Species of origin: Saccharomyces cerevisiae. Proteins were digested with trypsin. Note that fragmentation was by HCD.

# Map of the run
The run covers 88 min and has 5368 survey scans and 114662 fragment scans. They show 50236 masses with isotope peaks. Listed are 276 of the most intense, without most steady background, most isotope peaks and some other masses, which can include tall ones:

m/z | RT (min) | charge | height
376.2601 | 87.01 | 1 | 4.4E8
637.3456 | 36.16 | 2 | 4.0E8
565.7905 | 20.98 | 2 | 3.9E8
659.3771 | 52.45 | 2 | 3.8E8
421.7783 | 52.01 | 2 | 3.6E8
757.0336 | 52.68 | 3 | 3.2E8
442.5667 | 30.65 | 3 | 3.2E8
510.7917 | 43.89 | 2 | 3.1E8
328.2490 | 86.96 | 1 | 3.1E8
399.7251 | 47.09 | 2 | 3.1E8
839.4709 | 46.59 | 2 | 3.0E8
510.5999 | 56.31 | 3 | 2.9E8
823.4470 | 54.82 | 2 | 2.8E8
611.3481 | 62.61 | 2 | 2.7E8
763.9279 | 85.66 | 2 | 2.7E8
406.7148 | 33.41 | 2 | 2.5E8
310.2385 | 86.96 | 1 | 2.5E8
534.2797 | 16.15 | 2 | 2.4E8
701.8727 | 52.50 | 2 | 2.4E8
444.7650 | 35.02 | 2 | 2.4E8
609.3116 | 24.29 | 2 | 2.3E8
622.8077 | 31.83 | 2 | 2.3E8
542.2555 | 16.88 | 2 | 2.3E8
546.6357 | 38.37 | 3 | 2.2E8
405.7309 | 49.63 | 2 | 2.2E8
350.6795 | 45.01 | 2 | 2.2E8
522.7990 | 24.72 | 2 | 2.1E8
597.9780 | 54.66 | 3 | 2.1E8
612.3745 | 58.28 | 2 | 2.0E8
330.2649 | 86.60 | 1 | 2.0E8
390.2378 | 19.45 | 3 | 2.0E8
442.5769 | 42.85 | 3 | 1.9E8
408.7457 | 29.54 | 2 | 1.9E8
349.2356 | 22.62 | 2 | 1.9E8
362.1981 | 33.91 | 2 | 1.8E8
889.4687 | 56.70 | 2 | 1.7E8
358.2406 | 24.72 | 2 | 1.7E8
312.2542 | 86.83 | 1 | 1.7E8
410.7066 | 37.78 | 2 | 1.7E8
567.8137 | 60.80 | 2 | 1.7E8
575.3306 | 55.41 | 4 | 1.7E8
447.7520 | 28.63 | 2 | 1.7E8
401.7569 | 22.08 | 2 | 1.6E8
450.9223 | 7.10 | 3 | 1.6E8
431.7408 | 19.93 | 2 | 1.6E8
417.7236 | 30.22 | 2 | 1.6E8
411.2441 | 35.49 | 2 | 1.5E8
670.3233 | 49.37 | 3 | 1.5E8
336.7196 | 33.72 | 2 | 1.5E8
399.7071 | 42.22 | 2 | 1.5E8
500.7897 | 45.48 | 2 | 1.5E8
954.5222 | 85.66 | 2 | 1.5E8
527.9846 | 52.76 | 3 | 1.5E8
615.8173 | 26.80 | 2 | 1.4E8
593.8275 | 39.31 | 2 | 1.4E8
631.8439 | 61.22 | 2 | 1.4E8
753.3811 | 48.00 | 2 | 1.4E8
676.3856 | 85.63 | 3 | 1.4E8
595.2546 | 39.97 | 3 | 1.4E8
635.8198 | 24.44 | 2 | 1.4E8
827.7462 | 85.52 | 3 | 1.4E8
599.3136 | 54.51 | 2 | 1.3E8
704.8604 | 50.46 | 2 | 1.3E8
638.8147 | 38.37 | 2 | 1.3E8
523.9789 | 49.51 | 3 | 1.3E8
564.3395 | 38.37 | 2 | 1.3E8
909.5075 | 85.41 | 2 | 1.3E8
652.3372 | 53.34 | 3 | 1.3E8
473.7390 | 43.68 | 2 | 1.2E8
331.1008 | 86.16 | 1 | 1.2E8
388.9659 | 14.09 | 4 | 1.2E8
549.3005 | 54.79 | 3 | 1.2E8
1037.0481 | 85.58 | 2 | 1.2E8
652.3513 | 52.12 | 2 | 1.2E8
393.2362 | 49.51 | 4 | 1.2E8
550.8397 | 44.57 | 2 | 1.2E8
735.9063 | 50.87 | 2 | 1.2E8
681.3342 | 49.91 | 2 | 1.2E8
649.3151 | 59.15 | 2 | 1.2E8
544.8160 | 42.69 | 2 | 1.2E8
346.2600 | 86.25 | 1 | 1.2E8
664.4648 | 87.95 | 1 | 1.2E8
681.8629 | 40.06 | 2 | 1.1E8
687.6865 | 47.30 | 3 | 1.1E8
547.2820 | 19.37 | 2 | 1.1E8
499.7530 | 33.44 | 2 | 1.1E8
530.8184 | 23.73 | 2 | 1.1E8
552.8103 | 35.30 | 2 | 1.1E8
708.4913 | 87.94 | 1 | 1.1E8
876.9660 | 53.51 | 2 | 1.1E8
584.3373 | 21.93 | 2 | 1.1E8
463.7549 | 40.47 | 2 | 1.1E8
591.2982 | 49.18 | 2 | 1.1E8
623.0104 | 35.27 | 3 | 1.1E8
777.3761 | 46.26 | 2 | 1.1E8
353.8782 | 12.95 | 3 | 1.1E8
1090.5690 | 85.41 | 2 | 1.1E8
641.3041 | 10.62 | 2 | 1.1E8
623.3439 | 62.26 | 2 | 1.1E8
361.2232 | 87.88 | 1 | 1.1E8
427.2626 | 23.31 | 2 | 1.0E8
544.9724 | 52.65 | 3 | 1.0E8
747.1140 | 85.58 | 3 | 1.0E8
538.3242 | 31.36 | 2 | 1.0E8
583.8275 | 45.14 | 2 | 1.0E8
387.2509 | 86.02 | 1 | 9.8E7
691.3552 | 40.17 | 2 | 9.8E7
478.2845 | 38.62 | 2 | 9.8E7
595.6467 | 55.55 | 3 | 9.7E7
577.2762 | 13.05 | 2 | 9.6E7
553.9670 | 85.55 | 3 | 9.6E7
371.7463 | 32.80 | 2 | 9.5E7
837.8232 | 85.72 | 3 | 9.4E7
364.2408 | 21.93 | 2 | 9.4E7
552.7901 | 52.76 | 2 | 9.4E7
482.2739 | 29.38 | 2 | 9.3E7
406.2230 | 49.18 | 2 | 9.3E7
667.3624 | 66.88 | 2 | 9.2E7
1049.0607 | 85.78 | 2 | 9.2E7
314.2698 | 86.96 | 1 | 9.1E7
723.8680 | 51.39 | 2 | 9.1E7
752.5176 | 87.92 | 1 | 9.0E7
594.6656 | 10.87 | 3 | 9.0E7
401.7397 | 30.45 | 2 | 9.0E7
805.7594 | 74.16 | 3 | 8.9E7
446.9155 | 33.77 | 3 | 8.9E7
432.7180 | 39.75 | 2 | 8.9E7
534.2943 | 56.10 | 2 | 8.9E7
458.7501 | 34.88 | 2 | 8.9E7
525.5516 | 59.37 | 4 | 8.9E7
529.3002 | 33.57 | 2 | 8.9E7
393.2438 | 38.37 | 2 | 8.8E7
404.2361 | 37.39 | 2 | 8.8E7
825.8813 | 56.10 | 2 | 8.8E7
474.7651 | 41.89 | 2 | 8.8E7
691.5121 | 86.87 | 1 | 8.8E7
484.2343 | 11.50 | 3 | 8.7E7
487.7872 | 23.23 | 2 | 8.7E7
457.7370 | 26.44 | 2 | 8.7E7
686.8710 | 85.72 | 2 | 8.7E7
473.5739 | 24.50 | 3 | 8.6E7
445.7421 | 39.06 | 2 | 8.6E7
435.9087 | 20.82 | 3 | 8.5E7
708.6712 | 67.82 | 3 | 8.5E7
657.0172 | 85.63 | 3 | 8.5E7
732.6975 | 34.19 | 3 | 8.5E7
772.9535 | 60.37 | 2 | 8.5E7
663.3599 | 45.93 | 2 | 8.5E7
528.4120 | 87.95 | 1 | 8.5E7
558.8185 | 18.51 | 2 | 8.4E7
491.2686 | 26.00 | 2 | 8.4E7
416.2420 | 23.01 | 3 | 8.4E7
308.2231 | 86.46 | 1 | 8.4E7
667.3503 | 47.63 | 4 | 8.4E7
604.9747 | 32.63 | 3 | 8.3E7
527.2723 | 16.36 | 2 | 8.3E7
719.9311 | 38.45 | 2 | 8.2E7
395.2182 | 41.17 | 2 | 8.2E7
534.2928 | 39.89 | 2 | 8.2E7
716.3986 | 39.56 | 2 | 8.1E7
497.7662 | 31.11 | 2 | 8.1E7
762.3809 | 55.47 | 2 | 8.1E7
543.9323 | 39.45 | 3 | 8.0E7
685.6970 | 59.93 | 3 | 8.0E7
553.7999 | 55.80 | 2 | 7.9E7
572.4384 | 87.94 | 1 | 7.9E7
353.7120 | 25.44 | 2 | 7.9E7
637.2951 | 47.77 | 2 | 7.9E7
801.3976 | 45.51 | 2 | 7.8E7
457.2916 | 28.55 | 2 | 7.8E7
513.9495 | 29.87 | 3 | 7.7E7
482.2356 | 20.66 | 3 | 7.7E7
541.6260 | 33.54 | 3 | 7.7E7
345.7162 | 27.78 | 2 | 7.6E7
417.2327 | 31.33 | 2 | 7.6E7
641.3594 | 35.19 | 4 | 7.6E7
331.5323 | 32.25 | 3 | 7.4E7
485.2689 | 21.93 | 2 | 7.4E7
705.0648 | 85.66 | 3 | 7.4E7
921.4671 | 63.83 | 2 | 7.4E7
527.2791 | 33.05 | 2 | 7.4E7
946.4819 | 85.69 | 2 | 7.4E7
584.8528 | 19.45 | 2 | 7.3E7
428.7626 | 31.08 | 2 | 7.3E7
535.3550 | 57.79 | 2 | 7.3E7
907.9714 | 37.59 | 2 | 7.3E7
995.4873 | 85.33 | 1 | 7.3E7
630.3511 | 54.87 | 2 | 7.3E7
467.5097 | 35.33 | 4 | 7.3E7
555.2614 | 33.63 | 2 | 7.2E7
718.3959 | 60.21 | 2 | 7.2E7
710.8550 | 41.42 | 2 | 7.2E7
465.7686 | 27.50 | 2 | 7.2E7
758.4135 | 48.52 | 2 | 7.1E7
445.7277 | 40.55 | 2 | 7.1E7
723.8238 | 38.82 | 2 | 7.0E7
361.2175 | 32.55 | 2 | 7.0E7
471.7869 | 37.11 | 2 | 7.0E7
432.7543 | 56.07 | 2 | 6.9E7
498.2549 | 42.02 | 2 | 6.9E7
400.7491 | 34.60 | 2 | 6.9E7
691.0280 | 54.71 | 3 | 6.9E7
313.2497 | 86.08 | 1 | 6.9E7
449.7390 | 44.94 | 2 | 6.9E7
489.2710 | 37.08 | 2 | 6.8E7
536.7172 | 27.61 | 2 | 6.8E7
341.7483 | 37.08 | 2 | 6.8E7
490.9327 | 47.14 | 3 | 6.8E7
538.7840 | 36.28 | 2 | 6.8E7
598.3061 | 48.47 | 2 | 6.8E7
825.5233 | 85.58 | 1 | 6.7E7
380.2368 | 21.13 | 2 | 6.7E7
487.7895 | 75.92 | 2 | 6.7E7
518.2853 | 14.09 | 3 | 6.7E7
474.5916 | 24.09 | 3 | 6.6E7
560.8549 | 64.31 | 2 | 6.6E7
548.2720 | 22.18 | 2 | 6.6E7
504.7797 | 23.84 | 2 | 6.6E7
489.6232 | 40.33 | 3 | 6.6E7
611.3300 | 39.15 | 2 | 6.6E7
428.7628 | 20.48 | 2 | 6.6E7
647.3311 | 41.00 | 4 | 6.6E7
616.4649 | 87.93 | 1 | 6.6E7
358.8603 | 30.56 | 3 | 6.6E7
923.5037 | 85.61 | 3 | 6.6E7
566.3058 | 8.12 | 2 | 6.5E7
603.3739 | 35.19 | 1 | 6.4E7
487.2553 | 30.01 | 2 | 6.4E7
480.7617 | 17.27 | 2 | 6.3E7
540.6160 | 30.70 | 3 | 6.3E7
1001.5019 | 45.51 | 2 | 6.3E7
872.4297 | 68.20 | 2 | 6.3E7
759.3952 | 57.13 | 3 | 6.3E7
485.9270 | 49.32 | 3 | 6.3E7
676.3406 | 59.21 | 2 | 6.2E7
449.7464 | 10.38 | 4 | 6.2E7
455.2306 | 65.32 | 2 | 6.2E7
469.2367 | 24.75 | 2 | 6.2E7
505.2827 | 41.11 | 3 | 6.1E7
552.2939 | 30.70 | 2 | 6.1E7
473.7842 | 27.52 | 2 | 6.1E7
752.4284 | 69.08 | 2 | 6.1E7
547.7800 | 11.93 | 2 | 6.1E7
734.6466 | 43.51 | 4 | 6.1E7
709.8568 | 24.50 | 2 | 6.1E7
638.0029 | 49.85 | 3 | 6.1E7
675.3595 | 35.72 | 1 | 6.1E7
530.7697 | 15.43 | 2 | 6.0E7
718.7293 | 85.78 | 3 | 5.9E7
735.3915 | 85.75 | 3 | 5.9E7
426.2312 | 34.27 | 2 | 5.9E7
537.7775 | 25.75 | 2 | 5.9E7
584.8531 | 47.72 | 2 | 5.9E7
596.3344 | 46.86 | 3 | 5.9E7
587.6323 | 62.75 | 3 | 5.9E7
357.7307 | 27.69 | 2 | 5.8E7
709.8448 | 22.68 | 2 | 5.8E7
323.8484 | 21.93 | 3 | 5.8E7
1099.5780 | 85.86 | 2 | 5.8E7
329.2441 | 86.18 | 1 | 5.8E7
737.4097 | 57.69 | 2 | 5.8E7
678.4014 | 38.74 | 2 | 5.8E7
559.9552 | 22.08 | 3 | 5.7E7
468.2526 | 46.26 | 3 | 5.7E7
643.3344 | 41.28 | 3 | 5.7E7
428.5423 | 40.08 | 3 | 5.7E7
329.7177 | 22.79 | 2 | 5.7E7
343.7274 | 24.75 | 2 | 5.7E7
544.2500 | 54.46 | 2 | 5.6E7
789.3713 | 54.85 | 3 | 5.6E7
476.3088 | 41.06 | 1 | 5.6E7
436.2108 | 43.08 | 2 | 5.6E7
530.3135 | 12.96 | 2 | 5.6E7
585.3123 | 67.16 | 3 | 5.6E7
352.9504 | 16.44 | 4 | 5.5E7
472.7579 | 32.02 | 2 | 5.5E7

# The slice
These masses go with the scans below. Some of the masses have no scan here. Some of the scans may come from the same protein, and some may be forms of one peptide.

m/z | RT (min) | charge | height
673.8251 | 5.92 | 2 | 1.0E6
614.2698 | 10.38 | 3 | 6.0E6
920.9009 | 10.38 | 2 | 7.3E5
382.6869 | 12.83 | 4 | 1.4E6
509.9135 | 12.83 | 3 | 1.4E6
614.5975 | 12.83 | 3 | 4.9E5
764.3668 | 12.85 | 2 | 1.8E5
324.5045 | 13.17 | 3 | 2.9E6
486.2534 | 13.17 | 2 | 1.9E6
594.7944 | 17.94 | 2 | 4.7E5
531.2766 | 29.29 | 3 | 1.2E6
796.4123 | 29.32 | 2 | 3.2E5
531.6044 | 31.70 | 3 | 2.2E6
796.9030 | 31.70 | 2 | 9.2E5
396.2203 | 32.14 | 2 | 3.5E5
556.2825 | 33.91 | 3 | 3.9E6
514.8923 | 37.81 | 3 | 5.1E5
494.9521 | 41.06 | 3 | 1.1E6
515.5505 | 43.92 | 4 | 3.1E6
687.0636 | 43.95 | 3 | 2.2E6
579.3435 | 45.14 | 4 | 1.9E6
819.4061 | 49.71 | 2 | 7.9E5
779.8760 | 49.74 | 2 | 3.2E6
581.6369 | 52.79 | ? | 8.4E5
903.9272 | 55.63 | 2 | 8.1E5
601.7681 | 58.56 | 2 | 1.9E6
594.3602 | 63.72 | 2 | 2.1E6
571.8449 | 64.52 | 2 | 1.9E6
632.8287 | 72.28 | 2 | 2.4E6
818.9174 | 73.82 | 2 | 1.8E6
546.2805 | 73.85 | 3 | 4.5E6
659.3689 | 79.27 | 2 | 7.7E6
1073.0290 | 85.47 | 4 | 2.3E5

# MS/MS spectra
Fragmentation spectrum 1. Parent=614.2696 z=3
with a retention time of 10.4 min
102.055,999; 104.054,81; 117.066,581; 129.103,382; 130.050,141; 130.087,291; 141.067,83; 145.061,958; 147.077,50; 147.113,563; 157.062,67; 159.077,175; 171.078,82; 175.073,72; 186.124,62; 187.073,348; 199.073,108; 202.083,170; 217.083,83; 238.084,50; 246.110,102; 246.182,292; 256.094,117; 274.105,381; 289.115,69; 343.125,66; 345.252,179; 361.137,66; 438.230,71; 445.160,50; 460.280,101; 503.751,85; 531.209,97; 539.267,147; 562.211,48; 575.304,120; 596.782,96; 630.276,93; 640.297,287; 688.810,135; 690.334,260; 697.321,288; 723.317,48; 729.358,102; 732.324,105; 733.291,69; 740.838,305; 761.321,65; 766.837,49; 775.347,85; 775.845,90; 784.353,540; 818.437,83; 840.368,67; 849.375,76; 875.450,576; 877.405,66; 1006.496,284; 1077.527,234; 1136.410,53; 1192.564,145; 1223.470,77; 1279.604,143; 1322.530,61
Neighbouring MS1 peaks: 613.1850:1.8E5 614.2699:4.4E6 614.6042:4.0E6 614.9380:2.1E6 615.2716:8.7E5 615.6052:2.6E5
Peak identities:
ion	m/z
y(1) +K	147.113
y(2) +V	246.182
y(3) +V	345.252
y(4) +D	460.280
y(5) +D	575.304
y(6) +D	690.334
y(7) +K	818.437
y(8) +G	875.450
y(8)(2+)	438.230
y(9) +M	1006.496
y(9)(2+)	503.751
y(10) +A	1077.527
y(10)(2+)	539.267
y(11) +D	1192.564
y(11)(2+)	596.782
y(12) +S	1279.604
y(12)(2+)	640.297
y(13)(2+) +N	697.321
y(14)(2+) +S	740.838
y(15)(2+) +S	784.353
b(2) +SG	145.061
b(3) +E	274.105
b(4) +S	361.137
b(6) +SN	562.211
y(1)-18	129.103
y(1)-17	130.087
y(13)-17(2+)	688.810
y(14)-17(2+)	732.324
y(15)-18(2+)	775.347
y(15)-17(2+)	775.845
y(16)-17(2+)	840.368
b(3)-18	256.094
b(4)-18	343.125
a(2)	117.066
a(3)	246.110
SS-28 internal	147.077
SS-18 internal	157.062
GE-28 internal	159.077
SS internal	175.073
GK internal	186.124
GE internal	187.073
ES-18 internal	199.073
SN internal	202.083
ES internal	217.083
SSN internal	289.115
DDDV internal	445.160
immonium E	102.055
immonium M	104.054
Ranking:
1. SGESSNSDAMGKDDDVVK, 99%

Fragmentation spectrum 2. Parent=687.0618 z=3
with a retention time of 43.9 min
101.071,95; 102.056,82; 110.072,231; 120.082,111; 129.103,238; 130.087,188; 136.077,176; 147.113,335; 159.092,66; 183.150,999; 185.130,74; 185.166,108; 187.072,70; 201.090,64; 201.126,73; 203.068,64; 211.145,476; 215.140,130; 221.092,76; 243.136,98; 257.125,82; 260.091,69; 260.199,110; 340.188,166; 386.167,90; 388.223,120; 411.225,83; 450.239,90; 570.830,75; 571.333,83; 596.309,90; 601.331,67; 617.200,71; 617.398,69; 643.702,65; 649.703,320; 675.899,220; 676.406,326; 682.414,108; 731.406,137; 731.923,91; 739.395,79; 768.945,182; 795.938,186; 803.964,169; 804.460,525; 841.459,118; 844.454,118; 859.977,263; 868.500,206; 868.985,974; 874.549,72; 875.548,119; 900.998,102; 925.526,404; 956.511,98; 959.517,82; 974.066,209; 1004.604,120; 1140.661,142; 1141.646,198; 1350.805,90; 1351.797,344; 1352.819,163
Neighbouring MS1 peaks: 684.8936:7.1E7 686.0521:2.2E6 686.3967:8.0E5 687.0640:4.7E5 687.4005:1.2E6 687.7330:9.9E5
Peak identities:
ion	m/z
y(1) +K	147.113
y(2) +I	260.199
y(5) +PFL	617.398
y(7) +TR	874.549
y(9) +HE	1140.661
y(9)(2+)	570.830
y(11) +PL	1350.805
y(11)(2+)	675.899
y(14)(2+) +AGQ	803.964
b(2) +IP	211.145
y(1)-18	129.103
y(1)-17	130.087
y(12)-17(2+)	731.406
y(15)-17(2+)	859.977
a(2)	183.150
AGQ internal	257.125
PIE internal	340.188
EAGQ internal	386.167
PIEA internal	411.225
PIEAGQ internal	596.309
immonium Q	101.071
immonium E	102.056
immonium H	110.072
immonium F	120.082
y(9)(2+) M+1	571.333
y(11)(2+) M+1	676.406
Ranking:
1. IPIEAGQPLHETRPFLIK, 90%

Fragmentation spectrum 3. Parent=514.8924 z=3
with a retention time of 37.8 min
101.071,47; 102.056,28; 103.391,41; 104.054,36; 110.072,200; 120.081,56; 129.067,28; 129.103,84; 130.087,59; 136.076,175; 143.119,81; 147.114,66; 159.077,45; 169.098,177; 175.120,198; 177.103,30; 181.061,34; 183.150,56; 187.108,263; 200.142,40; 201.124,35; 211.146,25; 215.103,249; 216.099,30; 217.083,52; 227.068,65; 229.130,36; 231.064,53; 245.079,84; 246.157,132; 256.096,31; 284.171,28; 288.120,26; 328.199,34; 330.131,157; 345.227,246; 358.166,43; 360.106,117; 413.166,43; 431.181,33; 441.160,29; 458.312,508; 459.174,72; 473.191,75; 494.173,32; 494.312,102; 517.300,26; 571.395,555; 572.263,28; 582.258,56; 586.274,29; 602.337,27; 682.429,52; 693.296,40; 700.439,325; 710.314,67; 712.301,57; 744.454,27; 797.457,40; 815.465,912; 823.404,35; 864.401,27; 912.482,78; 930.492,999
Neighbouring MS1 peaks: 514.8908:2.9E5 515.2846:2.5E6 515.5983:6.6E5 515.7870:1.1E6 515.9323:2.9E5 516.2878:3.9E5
Peak identities: none
Ranking: unassigned

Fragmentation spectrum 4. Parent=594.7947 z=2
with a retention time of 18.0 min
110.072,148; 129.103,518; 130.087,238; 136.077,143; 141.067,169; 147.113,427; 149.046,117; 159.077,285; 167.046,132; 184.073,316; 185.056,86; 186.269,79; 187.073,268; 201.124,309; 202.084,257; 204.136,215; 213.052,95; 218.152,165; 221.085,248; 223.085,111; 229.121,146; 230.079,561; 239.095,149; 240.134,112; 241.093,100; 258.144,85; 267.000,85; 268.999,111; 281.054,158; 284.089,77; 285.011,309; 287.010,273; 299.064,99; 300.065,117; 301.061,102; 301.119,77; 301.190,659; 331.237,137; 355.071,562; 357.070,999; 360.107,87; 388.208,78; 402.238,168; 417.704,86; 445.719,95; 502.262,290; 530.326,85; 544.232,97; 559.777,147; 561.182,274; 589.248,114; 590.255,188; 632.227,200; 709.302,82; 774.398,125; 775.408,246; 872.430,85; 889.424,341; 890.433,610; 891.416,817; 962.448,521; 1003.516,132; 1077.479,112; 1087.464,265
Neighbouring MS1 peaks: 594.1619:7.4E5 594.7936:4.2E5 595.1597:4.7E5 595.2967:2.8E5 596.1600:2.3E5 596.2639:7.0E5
Peak identities:
ion	m/z
y(1) +K	147.113
y(2) +G	204.136
y(3) +P	301.190
y(4) +T	402.238
y(5) +K	530.326
y(7) +DE	774.398
y(8) +D	889.424
b(2) +AD	187.073
y(1)-18	129.103
y(1)-17	130.087
a(2)	159.077
Ranking:
1. ADIDDEKTPGK, 99%

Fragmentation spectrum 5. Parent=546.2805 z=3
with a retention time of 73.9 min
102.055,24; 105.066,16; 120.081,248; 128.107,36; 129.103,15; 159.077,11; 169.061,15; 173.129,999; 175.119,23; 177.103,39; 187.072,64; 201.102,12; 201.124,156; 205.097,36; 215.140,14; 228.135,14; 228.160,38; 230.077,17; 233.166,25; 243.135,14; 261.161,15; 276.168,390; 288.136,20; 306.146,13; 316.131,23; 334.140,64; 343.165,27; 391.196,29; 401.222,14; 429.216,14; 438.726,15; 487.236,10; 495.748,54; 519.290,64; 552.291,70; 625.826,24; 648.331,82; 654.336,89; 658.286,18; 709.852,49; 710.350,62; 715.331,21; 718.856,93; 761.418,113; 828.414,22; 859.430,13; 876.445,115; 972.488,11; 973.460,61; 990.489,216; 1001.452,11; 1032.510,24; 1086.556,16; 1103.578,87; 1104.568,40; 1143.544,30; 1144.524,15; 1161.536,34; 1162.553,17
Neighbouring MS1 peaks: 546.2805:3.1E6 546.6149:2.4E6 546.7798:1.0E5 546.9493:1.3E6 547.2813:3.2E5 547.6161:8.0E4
Peak identities:
ion	m/z
y(1) +R	175.119
y(2) +T	276.168
y(3) +D	391.196
y(4) +K	519.290
y(5) +E	648.331
y(6) +L	761.418
y(7) +D	876.445
y(7)(2+)	438.726
y(8) +N	990.489
y(8)(2+)	495.748
y(9) +L	1103.578
y(9)(2+)	552.291
y(10)(2+) +F	625.826
y(11)(2+) +G	654.336
y(12)(2+) +E	718.856
b(2) +SI	201.124
y(8)-17	973.460
y(8)-17(2+)	487.236
y(9)-17	1086.556
y(12)-18(2+)	709.852
y(12)-17(2+)	710.350
a(2)	173.129
EG-28 internal	159.077
EG-18 internal	169.061
GF-28 internal	177.103
EG internal	187.072
GF internal	205.097
IE-28 internal	215.140
LN internal	228.135
ND internal	230.077
FL-28 internal	233.166
IE internal	243.135
FL internal	261.161
EGF-18 internal	316.131
EGF internal	334.140
LND internal	343.165
immonium E	102.055
immonium F	120.081
Ranking:
1. SIEGFLNDLEKDTR, 99%

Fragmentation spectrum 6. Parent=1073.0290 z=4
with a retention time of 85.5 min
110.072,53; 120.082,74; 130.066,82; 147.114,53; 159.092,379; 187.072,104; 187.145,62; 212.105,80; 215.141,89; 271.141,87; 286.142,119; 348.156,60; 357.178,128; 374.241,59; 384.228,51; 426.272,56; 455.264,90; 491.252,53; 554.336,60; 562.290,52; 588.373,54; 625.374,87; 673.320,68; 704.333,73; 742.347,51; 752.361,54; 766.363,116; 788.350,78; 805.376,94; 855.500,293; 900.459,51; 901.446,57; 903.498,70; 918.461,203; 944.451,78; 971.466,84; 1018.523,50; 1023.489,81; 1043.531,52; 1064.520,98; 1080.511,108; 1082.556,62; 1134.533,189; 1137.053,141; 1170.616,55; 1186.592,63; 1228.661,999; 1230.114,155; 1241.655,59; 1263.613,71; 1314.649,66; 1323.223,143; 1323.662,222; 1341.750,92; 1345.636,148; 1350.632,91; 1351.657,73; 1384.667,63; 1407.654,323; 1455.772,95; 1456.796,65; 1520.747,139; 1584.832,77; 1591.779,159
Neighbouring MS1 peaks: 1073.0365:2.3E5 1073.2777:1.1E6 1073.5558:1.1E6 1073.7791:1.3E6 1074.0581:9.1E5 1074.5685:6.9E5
Peak identities:
ion	m/z
y(1) +K	147.114
y(3)(2+) +LL	187.145
y(8)	855.500
y(11) +AED	1170.616
y(12) +A	1241.655
y(20)(2+)	1080.511
y(21)(2+) +L	1137.053
y(22)(2+) +V	1186.592
y(23)(2+) +S	1230.114
b(2) +DA	187.072
b(3) +V	286.142
b(4) +A	357.178
b(9)	971.466
b(10) +Y	1134.533
b(12) +PN	1345.636
b(12)(2+)	673.320
b(13)(2+) +W	766.363
y(10)-17	1082.556
y(24)-17(2+)	1314.649
y(27)-18(2+)	1520.747
QALL internal	426.272
immonium H	110.072
immonium W	159.092
Ranking:
1. DAVALEDKEYPNWLWSVLDSDHVVEHAAEDPEGQALLK, 90%

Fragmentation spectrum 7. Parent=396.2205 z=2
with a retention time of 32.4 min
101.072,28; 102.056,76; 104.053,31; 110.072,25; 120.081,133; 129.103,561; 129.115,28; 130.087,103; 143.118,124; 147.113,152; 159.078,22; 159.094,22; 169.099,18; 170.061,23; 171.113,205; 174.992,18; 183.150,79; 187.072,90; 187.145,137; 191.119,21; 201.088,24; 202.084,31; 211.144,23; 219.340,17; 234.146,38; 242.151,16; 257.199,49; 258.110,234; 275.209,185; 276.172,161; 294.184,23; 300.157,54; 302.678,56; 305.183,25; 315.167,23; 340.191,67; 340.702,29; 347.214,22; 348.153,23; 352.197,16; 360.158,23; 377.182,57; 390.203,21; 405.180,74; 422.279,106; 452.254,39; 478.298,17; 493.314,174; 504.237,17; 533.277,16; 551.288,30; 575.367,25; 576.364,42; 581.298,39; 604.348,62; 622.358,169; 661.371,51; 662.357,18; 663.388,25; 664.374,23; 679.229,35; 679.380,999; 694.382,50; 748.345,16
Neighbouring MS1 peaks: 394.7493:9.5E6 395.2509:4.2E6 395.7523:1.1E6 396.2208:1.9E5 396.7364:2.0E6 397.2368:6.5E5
Peak identities:
ion	m/z
y(1) +K	147.113
y(2) +S	234.146
y(3) +A	305.183
y(4) +F	452.254
y(5) +E	581.298
y(6) +L	694.382
b(2) +PL	211.144
b(3) +E	340.191
y(1)-18	129.103
y(1)-17	130.087
a(2)	183.150
immonium E	102.056
immonium F	120.081
Ranking:
1. PLEFASK, 90%

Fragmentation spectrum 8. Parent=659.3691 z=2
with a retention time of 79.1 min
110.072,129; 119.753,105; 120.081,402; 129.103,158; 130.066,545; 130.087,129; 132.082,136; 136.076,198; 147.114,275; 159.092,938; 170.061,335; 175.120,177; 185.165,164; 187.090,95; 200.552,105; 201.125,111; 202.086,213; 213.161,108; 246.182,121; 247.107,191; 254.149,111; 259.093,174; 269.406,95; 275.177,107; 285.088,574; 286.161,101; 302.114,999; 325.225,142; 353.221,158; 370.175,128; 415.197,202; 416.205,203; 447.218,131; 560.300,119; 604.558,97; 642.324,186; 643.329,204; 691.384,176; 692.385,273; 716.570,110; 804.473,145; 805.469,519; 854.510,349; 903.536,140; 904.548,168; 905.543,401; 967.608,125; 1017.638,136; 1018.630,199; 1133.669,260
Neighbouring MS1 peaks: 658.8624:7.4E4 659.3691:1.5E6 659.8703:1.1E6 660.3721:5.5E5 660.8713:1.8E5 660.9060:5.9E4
Peak identities:
ion	m/z
y(1) +K	147.114
y(2) +V	246.182
y(6)	691.384
y(7) +L	804.473
y(8) +V	903.536
b(2) +WD	302.114
b(3) +I	415.197
y(1)-18	129.103
y(1)-17	130.087
immonium W	159.092
Ranking:
1. WDIVLSNMLVK, 99%

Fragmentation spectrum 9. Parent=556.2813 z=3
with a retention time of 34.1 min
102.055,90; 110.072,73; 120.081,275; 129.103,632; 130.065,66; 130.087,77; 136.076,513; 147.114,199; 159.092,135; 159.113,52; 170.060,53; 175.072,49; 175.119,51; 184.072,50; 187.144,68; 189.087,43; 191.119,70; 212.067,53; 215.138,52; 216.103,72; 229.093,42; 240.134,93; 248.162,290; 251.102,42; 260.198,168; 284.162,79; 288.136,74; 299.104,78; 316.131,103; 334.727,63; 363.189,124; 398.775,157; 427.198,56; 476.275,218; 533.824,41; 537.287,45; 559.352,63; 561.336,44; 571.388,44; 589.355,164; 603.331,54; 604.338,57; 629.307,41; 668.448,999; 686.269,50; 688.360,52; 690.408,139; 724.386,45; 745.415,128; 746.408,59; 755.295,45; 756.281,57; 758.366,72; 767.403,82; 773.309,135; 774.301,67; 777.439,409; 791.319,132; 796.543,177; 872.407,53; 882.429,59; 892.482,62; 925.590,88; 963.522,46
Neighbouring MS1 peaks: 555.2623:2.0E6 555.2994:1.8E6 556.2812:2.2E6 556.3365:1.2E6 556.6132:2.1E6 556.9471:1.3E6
Peak identities:
ion	m/z
y(1) +K	147.114
y(2) +T	248.162
y(3) +D	363.189
y(4) +L	476.275
y(5) +I	589.355
y(6) +T	690.408
y(7) +S	777.439
b(8)	791.319
y(1)-18	129.103
y(1)-17	130.087
b(3)-18	299.104
b(4)-18	427.198
b(8)-18	773.309
b(8)-17	774.301
a(2)	175.072
Ranking:
1. DSNKN[Deamidated]GSSVSTILDTK, 85%
2. DSN[Deamidated]KNGSSVSTILDTK, 10%
Positional isomers that this scan does not fully resolve.

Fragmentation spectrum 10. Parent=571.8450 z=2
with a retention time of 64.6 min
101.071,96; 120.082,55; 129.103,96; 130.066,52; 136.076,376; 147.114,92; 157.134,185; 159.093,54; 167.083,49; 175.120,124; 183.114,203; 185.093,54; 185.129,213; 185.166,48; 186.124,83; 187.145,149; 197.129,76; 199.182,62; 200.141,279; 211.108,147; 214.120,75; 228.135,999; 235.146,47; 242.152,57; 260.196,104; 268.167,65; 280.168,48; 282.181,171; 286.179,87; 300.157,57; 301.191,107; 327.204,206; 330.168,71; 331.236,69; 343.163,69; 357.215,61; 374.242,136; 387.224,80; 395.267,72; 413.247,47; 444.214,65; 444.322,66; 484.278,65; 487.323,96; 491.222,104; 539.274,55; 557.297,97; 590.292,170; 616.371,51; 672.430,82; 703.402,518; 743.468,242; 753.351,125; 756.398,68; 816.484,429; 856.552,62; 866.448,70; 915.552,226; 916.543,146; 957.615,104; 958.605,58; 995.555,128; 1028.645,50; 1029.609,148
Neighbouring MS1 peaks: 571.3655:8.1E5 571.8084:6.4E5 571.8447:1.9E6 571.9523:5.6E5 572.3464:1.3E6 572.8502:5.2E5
Peak identities:
ion	m/z
y(1) +K	147.114
y(2) +L	260.196
y(3) +N	374.242
y(4) +L	487.323
y(5) +E	616.371
y(6) +S	703.402
y(7) +L	816.484
y(8) +V	915.552
y(9) +N	1029.609
b(2) +LN	228.135
b(3) +V	327.204
y(1)-18	129.103
y(3)-17	357.215
b(2)-17	211.108
a(2)	200.141
NV-28 internal	186.124
NV internal	214.120
LSE internal	330.168
SELN internal	444.214
Ranking:
1. LNVLSELNLK, 99%
Probably mixed in: IATIALDIALK, 2+, precursor 571.36. Ions: b(2) 185.129, b(3) 286.179, y(3) 331.236, y(4) 444.322, y(6) 672.430, y(7) 743.468, y(8) 856.552, y(10) 1028.645

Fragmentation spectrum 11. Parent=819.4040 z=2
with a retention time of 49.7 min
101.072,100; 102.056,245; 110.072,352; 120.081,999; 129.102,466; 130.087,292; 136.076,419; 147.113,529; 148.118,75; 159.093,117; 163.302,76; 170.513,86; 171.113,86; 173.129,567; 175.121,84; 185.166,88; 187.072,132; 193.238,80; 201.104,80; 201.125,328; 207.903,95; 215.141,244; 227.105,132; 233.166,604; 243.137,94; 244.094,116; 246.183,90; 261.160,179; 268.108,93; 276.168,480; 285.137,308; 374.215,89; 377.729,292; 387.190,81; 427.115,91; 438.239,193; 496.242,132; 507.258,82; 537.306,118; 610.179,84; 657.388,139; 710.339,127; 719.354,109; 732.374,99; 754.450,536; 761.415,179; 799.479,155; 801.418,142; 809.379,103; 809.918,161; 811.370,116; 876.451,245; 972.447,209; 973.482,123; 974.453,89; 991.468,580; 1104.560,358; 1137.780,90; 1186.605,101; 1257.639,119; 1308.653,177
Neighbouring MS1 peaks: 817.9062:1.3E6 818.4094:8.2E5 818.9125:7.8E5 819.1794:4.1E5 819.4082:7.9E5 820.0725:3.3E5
Compared with scan 5, this peptide measures about 0.97 Da heavier. The peaks in common include that scan's b(2), y(1), y(2), y(6) and y(7). Shifted by that mass, divided by the ion's charge: that scan's y(8) to 991.468, y(8)(2+) to 496.242, y(9) to 1104.560, y(12)(2+) to 719.354.
Peak identities:
ion	m/z
y(1) +R	175.121
y(2) +T	276.168
y(6)	761.415
y(7) +D	876.451
y(8) +N[Deamidated]	991.468
y(8)(2+)	496.242
y(9) +L	1104.560
y(11) +GF	1308.653
y(12)(2+) +E	719.354
b(2) +SI	201.125
b(4) +EG	387.190
y(8)-17	974.453
y(12)-18(2+)	710.339
a(2)	173.129
immonium E	102.056
immonium F	120.081
Ranking:
1. SIEGFLN[Deamidated]DLEKDTR, 99%

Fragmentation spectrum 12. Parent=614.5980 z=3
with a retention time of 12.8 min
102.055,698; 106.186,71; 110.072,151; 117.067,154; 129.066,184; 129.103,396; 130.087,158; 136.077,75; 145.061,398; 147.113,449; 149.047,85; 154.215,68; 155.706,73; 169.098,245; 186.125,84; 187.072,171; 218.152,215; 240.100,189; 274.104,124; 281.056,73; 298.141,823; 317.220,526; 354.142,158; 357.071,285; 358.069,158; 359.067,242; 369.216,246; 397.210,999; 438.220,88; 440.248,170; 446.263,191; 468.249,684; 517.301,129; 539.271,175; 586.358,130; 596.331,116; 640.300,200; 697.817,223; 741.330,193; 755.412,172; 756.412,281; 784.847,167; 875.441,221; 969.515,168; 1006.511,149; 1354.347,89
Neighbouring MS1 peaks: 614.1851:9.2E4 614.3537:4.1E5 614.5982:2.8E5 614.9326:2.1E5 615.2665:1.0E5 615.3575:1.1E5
Against scan 1, the neutral mass is about 0.99 Da heavier. Shared peaks include that scan's b(2), b(3), y(1), y(8), y(10)(2+) and y(12)(2+). Moved by the same mass, divided by the ion's charge: scan 1's y(13)(2+) to 697.817, y(14)(2+) to 741.330, y(15)(2+) to 784.847.
Peak identities:
ion	m/z
y(1) +K	147.113
y(8)	875.441
y(10)(2+) +AM	539.271
y(12)(2+) +SD	640.300
y(13)(2+) +N[Deamidated]	697.817
y(14)(2+) +S	741.330
y(15)(2+) +S	784.847
b(2) +SG	145.061
b(3) +E	274.104
y(1)-18	129.103
y(1)-17	130.087
a(2)	117.067
immonium E	102.055
Ranking:
1. SGESSN[Deamidated]SDAMGKDDDVVK, 90%

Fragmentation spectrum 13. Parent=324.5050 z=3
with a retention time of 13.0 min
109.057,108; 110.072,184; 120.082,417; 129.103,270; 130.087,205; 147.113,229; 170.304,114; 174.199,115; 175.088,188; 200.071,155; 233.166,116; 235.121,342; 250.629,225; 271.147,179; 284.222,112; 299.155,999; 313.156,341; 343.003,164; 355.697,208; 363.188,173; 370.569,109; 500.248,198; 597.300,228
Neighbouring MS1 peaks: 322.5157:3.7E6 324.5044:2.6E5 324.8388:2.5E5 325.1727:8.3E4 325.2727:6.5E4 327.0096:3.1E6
Peak identities:
ion	m/z
y(1) +K	147.113
y(3) +SE	363.188
y(4) +H	500.248
y(4)(2+)	250.629
y(5) +P	597.300
y(5)(2+)	299.155
y(6)(2+) +L	355.697
y(1)-18	129.103
y(1)-17	130.087
PH internal	235.121
immonium H	110.072
immonium F	120.082
Ranking:
1. NFLPHSEK, 99%

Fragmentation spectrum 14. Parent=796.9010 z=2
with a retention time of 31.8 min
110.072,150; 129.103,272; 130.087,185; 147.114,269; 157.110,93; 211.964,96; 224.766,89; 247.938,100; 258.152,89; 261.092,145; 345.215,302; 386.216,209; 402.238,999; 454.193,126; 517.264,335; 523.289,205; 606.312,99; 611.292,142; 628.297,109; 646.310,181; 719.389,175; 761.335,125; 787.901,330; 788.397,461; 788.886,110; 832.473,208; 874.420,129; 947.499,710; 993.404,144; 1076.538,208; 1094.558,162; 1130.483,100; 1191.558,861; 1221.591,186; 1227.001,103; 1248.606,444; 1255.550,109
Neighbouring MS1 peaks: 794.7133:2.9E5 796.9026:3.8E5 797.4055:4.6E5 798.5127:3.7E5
Peak identities:
ion	m/z
y(1) +K	147.114
y(3) +PT	345.215
y(4) +G	402.238
y(5) +N[Deamidated]	517.264
y(6) +E	646.310
y(7) +D	761.335
y(8) +L	874.420
y(11) +SFI	1221.591
b(2) +RT	258.152
b(6)	719.389
b(7) +L	832.473
b(8) +D	947.499
b(9) +E	1076.538
b(10) +N[Deamidated]	1191.558
b(11) +G	1248.606
y(1)-18	129.103
y(1)-17	130.087
y(6)-18	628.297
prec-18(2+)	787.901
prec-17(2+)	788.397
Ranking:
1. RTNSFILDEN[Deamidated]GPTK, 99%

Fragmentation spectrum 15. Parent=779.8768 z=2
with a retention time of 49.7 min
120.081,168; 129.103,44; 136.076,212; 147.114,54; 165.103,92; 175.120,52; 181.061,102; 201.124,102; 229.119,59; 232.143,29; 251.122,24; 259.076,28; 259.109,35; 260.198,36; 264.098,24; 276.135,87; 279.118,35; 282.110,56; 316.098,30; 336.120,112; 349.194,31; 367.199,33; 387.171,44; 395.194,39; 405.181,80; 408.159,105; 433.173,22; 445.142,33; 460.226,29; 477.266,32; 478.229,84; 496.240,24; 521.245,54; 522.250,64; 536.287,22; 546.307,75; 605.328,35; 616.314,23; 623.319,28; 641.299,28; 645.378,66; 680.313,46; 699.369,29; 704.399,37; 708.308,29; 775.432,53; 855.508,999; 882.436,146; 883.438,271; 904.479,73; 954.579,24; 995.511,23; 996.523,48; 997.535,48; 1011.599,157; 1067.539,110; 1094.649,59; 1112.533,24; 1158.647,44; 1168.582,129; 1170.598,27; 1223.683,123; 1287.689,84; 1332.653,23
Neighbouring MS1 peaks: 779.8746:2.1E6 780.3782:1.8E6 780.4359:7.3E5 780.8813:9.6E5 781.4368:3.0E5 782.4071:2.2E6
Peak identities:
ion	m/z
y(1) +R	175.120
y(8)	882.436
y(9) +L	995.511
b(2) +DL	229.119
a(2)	201.124
immonium Y	136.076
Ranking:
1. DLYGDLPYSTTASR, 90%

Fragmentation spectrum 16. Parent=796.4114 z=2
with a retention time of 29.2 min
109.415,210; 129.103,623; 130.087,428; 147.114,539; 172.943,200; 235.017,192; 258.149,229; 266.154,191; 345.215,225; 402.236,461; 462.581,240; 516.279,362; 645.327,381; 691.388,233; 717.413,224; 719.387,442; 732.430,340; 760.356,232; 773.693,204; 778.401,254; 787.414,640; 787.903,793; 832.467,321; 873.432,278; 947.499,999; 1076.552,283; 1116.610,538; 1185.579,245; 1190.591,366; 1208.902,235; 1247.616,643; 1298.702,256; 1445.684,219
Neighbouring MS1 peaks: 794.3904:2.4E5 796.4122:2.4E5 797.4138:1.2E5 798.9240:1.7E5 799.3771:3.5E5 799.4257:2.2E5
Against scan 14, this peptide measures about 0.98 Da lighter. Recurring here: that scan's b(6), b(7), b(8), b(9), y(1), y(3) and y(4). Moved by the same mass: that scan's b(10) to 1190.591, b(11) to 1247.616, y(5) to 516.279, y(6) to 645.327, y(7) to 760.356.
Peak identities:
ion	m/z
y(1) +K	147.114
y(3) +PT	345.215
y(4) +G	402.236
y(5) +N	516.279
y(6) +E	645.327
y(7) +D	760.356
y(8) +L	873.432
b(6)	719.387
b(7) +L	832.467
b(8) +D	947.499
b(9) +E	1076.552
b(10) +N	1190.591
b(11) +G	1247.616
b(13) +PT	1445.684
y(1)-18	129.103
y(1)-17	130.087
a(6)	691.388
prec-18(2+)	787.414
prec-17(2+)	787.903
Ranking:
1. RTNSFILDENGPTK, 99%

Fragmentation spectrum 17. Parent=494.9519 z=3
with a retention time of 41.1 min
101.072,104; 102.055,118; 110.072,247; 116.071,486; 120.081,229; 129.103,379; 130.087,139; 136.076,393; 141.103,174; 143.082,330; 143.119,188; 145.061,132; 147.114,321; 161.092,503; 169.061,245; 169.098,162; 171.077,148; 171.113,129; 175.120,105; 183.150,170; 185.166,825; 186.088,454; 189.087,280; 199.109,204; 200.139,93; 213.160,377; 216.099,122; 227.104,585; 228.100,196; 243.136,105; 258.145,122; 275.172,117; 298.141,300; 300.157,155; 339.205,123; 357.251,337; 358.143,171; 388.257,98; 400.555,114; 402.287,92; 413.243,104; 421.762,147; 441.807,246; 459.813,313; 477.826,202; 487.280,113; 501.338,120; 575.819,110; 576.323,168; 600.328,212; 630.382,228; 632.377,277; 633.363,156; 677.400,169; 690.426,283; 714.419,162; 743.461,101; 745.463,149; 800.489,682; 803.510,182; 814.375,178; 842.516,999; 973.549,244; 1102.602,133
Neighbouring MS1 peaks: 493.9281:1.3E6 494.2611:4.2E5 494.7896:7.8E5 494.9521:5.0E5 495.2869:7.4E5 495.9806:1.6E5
Peak identities:
ion	m/z
y(1) +K	147.114
y(3) +VR	402.287
y(5) +TE	632.377
y(6) +L	745.463
y(7) +P	842.516
y(7)(2+)	421.762
y(8) +M	973.549
y(8)(2+)	487.280
y(9) +E	1102.602
y(10)(2+) +P	600.328
y(10)(3+)	400.555
b(2) +LV	213.160
y(1)-18	129.103
y(1)-17	130.087
y(7)-17(2+)	413.243
a(2)	185.166
APE internal	298.141
PEM internal	358.143
immonium E	102.055
Ranking:
1. LVAPEMPLTEVRK, 99%

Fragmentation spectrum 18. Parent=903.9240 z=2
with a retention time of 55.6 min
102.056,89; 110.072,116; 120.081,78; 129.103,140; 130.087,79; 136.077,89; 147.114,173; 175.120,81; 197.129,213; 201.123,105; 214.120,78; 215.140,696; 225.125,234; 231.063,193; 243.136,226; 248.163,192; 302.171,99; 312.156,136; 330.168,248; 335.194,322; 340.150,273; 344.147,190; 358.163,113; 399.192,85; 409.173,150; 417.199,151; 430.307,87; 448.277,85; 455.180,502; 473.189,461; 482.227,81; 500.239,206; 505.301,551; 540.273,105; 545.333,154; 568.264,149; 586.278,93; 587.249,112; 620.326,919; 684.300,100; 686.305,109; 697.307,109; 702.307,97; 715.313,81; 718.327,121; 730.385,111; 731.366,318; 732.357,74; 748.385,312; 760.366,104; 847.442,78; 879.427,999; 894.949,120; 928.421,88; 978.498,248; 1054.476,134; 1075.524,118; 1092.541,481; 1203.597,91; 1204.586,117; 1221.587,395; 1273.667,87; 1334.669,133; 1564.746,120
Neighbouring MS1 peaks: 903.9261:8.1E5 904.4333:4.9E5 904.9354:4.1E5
Peak identities:
ion	m/z
y(1) +K	147.114
y(2) +T	248.163
y(3) +S	335.194
y(4) +L	448.277
y(5) +G	505.301
y(6) +N[Deamidated]	620.326
y(7) +Q	748.385
y(8) +M	879.427
y(9) +V	978.498
y(10) +N	1092.541
y(11) +E	1221.587
y(12) +L	1334.669
y(14) +DD	1564.746
b(2) +EI	243.136
b(3) +D	358.163
b(4) +D	473.189
b(5) +L	586.278
b(6) +E	715.313
b(8) +NV	928.421
y(1)-18	129.103
y(1)-17	130.087
y(7)-18	730.385
y(7)-17	731.366
y(10)-17	1075.524
b(2)-18	225.125
b(3)-18	340.150
b(4)-18	455.180
b(5)-18	568.264
b(6)-18	697.307
a(1)	102.056
a(2)	215.140
a(3)	330.168
LS internal	201.123
NV internal	214.120
DD internal	231.063
LST internal	302.171
IDD internal	344.147
Ranking:
1. EIDDLENVMQN[Deamidated]GLSTK, 99%

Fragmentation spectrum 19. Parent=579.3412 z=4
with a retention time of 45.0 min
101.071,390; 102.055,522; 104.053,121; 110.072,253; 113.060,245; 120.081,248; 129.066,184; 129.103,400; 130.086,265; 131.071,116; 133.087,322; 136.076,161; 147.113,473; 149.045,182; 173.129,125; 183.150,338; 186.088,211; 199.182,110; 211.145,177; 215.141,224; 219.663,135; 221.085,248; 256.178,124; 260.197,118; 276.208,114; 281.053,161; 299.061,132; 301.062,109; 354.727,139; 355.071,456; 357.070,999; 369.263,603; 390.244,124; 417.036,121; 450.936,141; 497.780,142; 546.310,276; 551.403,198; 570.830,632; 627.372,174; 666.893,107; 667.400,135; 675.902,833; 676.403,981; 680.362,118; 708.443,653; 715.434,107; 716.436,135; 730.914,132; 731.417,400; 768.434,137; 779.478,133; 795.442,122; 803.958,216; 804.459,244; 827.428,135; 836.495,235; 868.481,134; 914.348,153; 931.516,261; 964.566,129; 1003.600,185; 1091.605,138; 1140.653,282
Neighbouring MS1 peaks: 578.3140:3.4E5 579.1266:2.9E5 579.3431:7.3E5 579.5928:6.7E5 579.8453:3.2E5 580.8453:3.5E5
Relative to scan 2, the neutral mass is about 255.17 Da heavier. Recurring here: that scan's y(1), y(2), y(9), y(9)(2+), y(11)(2+) and y(14)(2+).
Peak identities:
ion	m/z
y(1) +K	147.113
y(2) +I	260.197
y(8)	1003.600
y(9) +H	1140.653
y(9)(2+)	570.830
y(10)(2+) +L	627.372
y(11)(2+) +P	675.902
y(11)(3+)	450.936
y(13)(2+) +GQ	768.434
y(14)(2+) +A	803.958
y(15)(2+) +E	868.481
b(2) +VR	256.178
b(3) +I	369.263
b(6) +PIE	708.443
b(6)(2+)	354.727
b(7) +A	779.478
b(7)(2+)	390.244
b(8) +G	836.495
b(9) +Q	964.566
y(1)-18	129.103
y(1)-17	130.086
y(11)-18(2+)	666.893
y(12)-18(2+)	730.914
y(12)-17(2+)	731.417
y(14)-17(2+)	795.442
b(2)-17(2+)	120.081
AG internal	129.066
IP-28 internal	183.150
GQ internal	186.088
IP internal	211.145
immonium Q	101.071
immonium E	102.055
immonium H	110.072
y(11)-18(2+) M+1	667.400
y(11)(2+) M+1	676.403
y(14)(2+) M+1	804.459
Ranking:
1. VRIPIEAGQPLHETRPFLIK, 99%

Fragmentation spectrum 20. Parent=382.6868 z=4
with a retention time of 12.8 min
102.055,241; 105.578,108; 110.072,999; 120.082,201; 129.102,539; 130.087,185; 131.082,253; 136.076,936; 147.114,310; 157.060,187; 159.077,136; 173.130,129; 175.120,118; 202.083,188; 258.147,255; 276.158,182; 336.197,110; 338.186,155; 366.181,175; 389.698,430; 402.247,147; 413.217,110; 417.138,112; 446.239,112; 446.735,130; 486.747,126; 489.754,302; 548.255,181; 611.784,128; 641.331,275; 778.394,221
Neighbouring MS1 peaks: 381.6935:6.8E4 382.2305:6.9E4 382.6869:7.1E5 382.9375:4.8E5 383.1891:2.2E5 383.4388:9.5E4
Peak identities:
ion	m/z
y(1) +K	147.114
y(2) +E	276.158
y(3) +H	413.217
y(5) +DI	641.331
y(6) +H	778.394
y(6)(2+)	389.698
y(7)(2+) +L	446.239
y(8)(2+) +S	489.754
b(2) +AS	159.077
y(1)-18	129.102
y(1)-17	130.087
y(2)-18	258.147
a(2)	131.082
SN internal	202.083
SLH internal	338.186
LHD internal	366.181
immonium E	102.055
immonium H	110.072
immonium Y	136.076
Ranking:
1. ASNNYSLHDIHEK, 99%

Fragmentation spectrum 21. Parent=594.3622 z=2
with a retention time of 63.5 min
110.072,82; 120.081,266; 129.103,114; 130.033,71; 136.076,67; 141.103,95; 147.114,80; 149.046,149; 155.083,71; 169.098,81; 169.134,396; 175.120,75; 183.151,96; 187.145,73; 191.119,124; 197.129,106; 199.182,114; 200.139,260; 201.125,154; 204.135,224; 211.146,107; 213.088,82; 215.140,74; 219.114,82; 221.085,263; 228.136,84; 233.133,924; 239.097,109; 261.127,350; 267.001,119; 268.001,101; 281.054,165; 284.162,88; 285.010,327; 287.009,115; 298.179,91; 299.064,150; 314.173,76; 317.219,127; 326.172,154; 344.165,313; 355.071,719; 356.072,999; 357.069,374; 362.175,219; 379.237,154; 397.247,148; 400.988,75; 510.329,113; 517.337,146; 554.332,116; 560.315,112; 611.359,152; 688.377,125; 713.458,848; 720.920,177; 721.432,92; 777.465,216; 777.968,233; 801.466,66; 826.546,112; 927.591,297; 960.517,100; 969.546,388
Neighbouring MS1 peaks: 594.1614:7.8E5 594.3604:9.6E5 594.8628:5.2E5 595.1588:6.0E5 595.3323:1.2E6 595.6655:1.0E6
Peak identities:
ion	m/z
y(1) +K	147.114
y(2) +G	204.135
y(3) +L	317.219
y(5) +SI	517.337
y(7) +PV	713.458
y(8) +I	826.546
y(9) +T	927.591
b(2) +M[Oxidation]I	261.127
b(3) +T	362.175
y(1)-18	129.103
b(2)-64	197.129
b(3)-64	298.179
b(3)-18	344.165
a(2)	233.133
PVS internal	284.162
IPVS internal	397.247
PVSIL internal	510.329
Ranking:
1. M[Oxidation]ITIPVSILGK, 99%

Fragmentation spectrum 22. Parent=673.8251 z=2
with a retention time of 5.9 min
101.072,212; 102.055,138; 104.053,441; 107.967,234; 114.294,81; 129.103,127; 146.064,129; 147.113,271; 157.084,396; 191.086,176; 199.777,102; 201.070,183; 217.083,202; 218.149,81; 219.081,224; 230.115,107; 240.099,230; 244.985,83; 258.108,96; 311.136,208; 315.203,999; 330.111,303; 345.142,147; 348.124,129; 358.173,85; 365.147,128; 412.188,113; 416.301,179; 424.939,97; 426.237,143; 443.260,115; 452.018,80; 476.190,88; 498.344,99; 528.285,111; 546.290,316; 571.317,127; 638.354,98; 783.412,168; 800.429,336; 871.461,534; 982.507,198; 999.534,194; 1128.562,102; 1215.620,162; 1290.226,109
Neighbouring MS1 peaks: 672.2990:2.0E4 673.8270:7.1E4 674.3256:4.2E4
Peak identities:
ion	m/z
y(1) +K	147.113
y(2) +A	218.149
y(3) +P	315.203
y(4) +Q	443.260
y(5) +Q	571.317
y(7) +QT	800.429
y(8) +A	871.461
y(9) +Q	999.534
y(10) +E	1128.562
y(11) +S	1215.620
b(2) +MS	219.081
b(3) +E	348.124
b(4) +Q	476.190
y(1)-18	129.103
y(4)-17	426.237
y(7)-17	783.412
y(9)-17	982.507
b(2)-18	201.070
b(3)-18	330.111
a(2)	191.086
SE internal	217.083
QT internal	230.115
EQ-18 internal	240.099
EQ internal	258.108
SEQ internal	345.142
QTQ internal	358.173
immonium Q	101.072
immonium E	102.055
immonium M	104.053
Ranking:
1. MSEQAQTQQPAK, 99%

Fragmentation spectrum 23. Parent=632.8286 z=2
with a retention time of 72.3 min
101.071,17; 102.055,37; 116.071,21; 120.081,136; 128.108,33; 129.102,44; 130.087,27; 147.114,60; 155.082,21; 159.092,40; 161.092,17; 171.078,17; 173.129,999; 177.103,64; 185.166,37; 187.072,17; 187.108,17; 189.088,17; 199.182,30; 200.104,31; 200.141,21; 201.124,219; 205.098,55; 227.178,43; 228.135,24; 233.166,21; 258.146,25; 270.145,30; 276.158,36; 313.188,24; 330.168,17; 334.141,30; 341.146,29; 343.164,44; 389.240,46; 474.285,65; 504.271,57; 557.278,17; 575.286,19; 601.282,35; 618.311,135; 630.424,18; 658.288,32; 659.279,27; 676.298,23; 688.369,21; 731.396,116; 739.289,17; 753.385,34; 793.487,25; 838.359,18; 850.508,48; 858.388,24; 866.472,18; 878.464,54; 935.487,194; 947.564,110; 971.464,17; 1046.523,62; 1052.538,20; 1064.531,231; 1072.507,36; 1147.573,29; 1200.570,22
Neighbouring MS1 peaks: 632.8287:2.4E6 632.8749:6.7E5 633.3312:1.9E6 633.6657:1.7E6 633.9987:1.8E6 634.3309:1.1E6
Relative to scan 5, the neutral mass is about 372.18 Da lighter. Shared peaks include that scan's b(2). Moved by the same mass: that scan's y(4) to 147.114 (y(1) here), y(5) to 276.158 (y(2) here), y(6) to 389.240 (y(3) here), y(7) to 504.271 (y(4) here), y(8) to 618.311 (y(5) here).
Peak identities:
ion	m/z
y(1) +K	147.114
y(2) +E	276.158
y(3) +L	389.240
y(4) +D	504.271
y(5) +N	618.311
y(6) +L	731.396
y(7) +F	878.464
y(8) +G	935.487
y(9) +E	1064.531
b(2) +SI	201.124
b(3) +E	330.168
y(1)-18	129.102
y(1)-17	130.087
y(2)-18	258.146
y(5)-17	601.282
y(9)-18	1046.523
a(2)	173.129
EG internal	187.072
LN-28 internal	200.141
LN internal	228.135
EGF internal	334.141
LND internal	343.164
immonium E	102.055
immonium F	120.081
Ranking:
1. SIEGFLNDLEK, 99%
Probably mixed in: GFIPGYGISLLK, 2+, precursor 632.88. Ions: b(2) 205.098, y(6) 630.424, y(7) 793.487, y(8) 850.508, y(9) 947.564

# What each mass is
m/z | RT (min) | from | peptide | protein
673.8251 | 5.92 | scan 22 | MSEQAQTQQPAK | MIC10
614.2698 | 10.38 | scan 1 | SGESSNSDAMGKDDDVVK | YOR020W-A
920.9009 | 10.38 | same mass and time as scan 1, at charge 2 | SGESSNSDAMGKDDDVVK | YOR020W-A
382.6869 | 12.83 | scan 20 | ASNNYSLHDIHEK | ICP55
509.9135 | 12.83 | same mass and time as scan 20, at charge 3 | ASNNYSLHDIHEK | ICP55
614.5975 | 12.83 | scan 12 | SGESSN[Deamidated]SDAMGKDDDVVK | YOR020W-A
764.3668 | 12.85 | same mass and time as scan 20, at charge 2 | ASNNYSLHDIHEK | ICP55
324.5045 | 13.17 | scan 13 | NFLPHSEK | MRPL40
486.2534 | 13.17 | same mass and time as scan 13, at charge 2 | NFLPHSEK | MRPL40
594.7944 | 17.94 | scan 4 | ADIDDEKTPGK | MRPL40
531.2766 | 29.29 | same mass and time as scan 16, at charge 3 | RTNSFILDENGPTK | MRPL40
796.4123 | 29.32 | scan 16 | RTNSFILDENGPTK | MRPL40
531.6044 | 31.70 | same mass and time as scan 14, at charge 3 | RTNSFILDEN[Deamidated]GPTK | MRPL40
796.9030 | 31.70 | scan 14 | RTNSFILDEN[Deamidated]GPTK | MRPL40
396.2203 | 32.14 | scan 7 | PLEFASK | LAP3
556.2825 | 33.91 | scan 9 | DSNKN[Deamidated]GSSVSTILDTK (site uncertain) | MIC10
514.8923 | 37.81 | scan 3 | no label | -
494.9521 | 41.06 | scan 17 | LVAPEMPLTEVRK | MRPL40
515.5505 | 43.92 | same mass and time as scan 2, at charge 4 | IPIEAGQPLHETRPFLIK | ICP55
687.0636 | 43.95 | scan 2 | IPIEAGQPLHETRPFLIK | ICP55
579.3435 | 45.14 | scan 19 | VRIPIEAGQPLHETRPFLIK | ICP55
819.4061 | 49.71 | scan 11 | SIEGFLN[Deamidated]DLEKDTR | YOR020W-A
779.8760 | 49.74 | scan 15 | DLYGDLPYSTTASR | LAP3
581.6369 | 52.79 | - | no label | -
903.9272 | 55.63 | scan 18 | EIDDLENVMQN[Deamidated]GLSTK | ICP55
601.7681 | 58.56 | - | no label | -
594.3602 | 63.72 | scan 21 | M[Oxidation]ITIPVSILGK | MRPL40
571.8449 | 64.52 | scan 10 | LNVLSELNLK | LAP3
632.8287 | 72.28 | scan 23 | SIEGFLNDLEK | YOR020W-A
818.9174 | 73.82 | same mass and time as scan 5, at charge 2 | SIEGFLNDLEKDTR | YOR020W-A
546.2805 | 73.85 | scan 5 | SIEGFLNDLEKDTR | YOR020W-A
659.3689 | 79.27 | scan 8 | WDIVLSNMLVK | MIC10
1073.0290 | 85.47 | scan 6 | DAVALEDKEYPNWLWSVLDSDHVVEHAAEDPEGQALLK | MRPL37

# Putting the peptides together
- Scans 1, 5, 11, 12 and 23: 3 peptides of Uncharacterized protein YOR020W-A (YOR020W-A, Q3E824). These scans cover residues 53-84 of its 90 residues.
- Scans 2, 18, 19 and 20: 4 peptides of Intermediate cleaving peptidase 55 (ICP55, P40051). These scans cover residues 38-57, 373-385 and 487-502 of its 511 residues.
- Scans 4, 13, 14, 16, 17 and 21: 5 peptides of Large ribosomal subunit protein uL24m (MRPL40, P36534). These scans cover residues 25-32, 89-102, 119-129, 135-145 and 246-258 of its 297 residues.
- Scans 7, 10 and 15: 3 peptides of Cysteine proteinase 1, mitochondrial (LAP3, Q01532). These scans cover residues 113-122, 190-203 and 282-288 of its 483 residues.
- Scans 8, 9 and 22: 3 peptides of MICOS complex subunit MIC10 (MIC10, Q96VH5). These scans cover residues 1-12 and 18-44 of its 97 residues.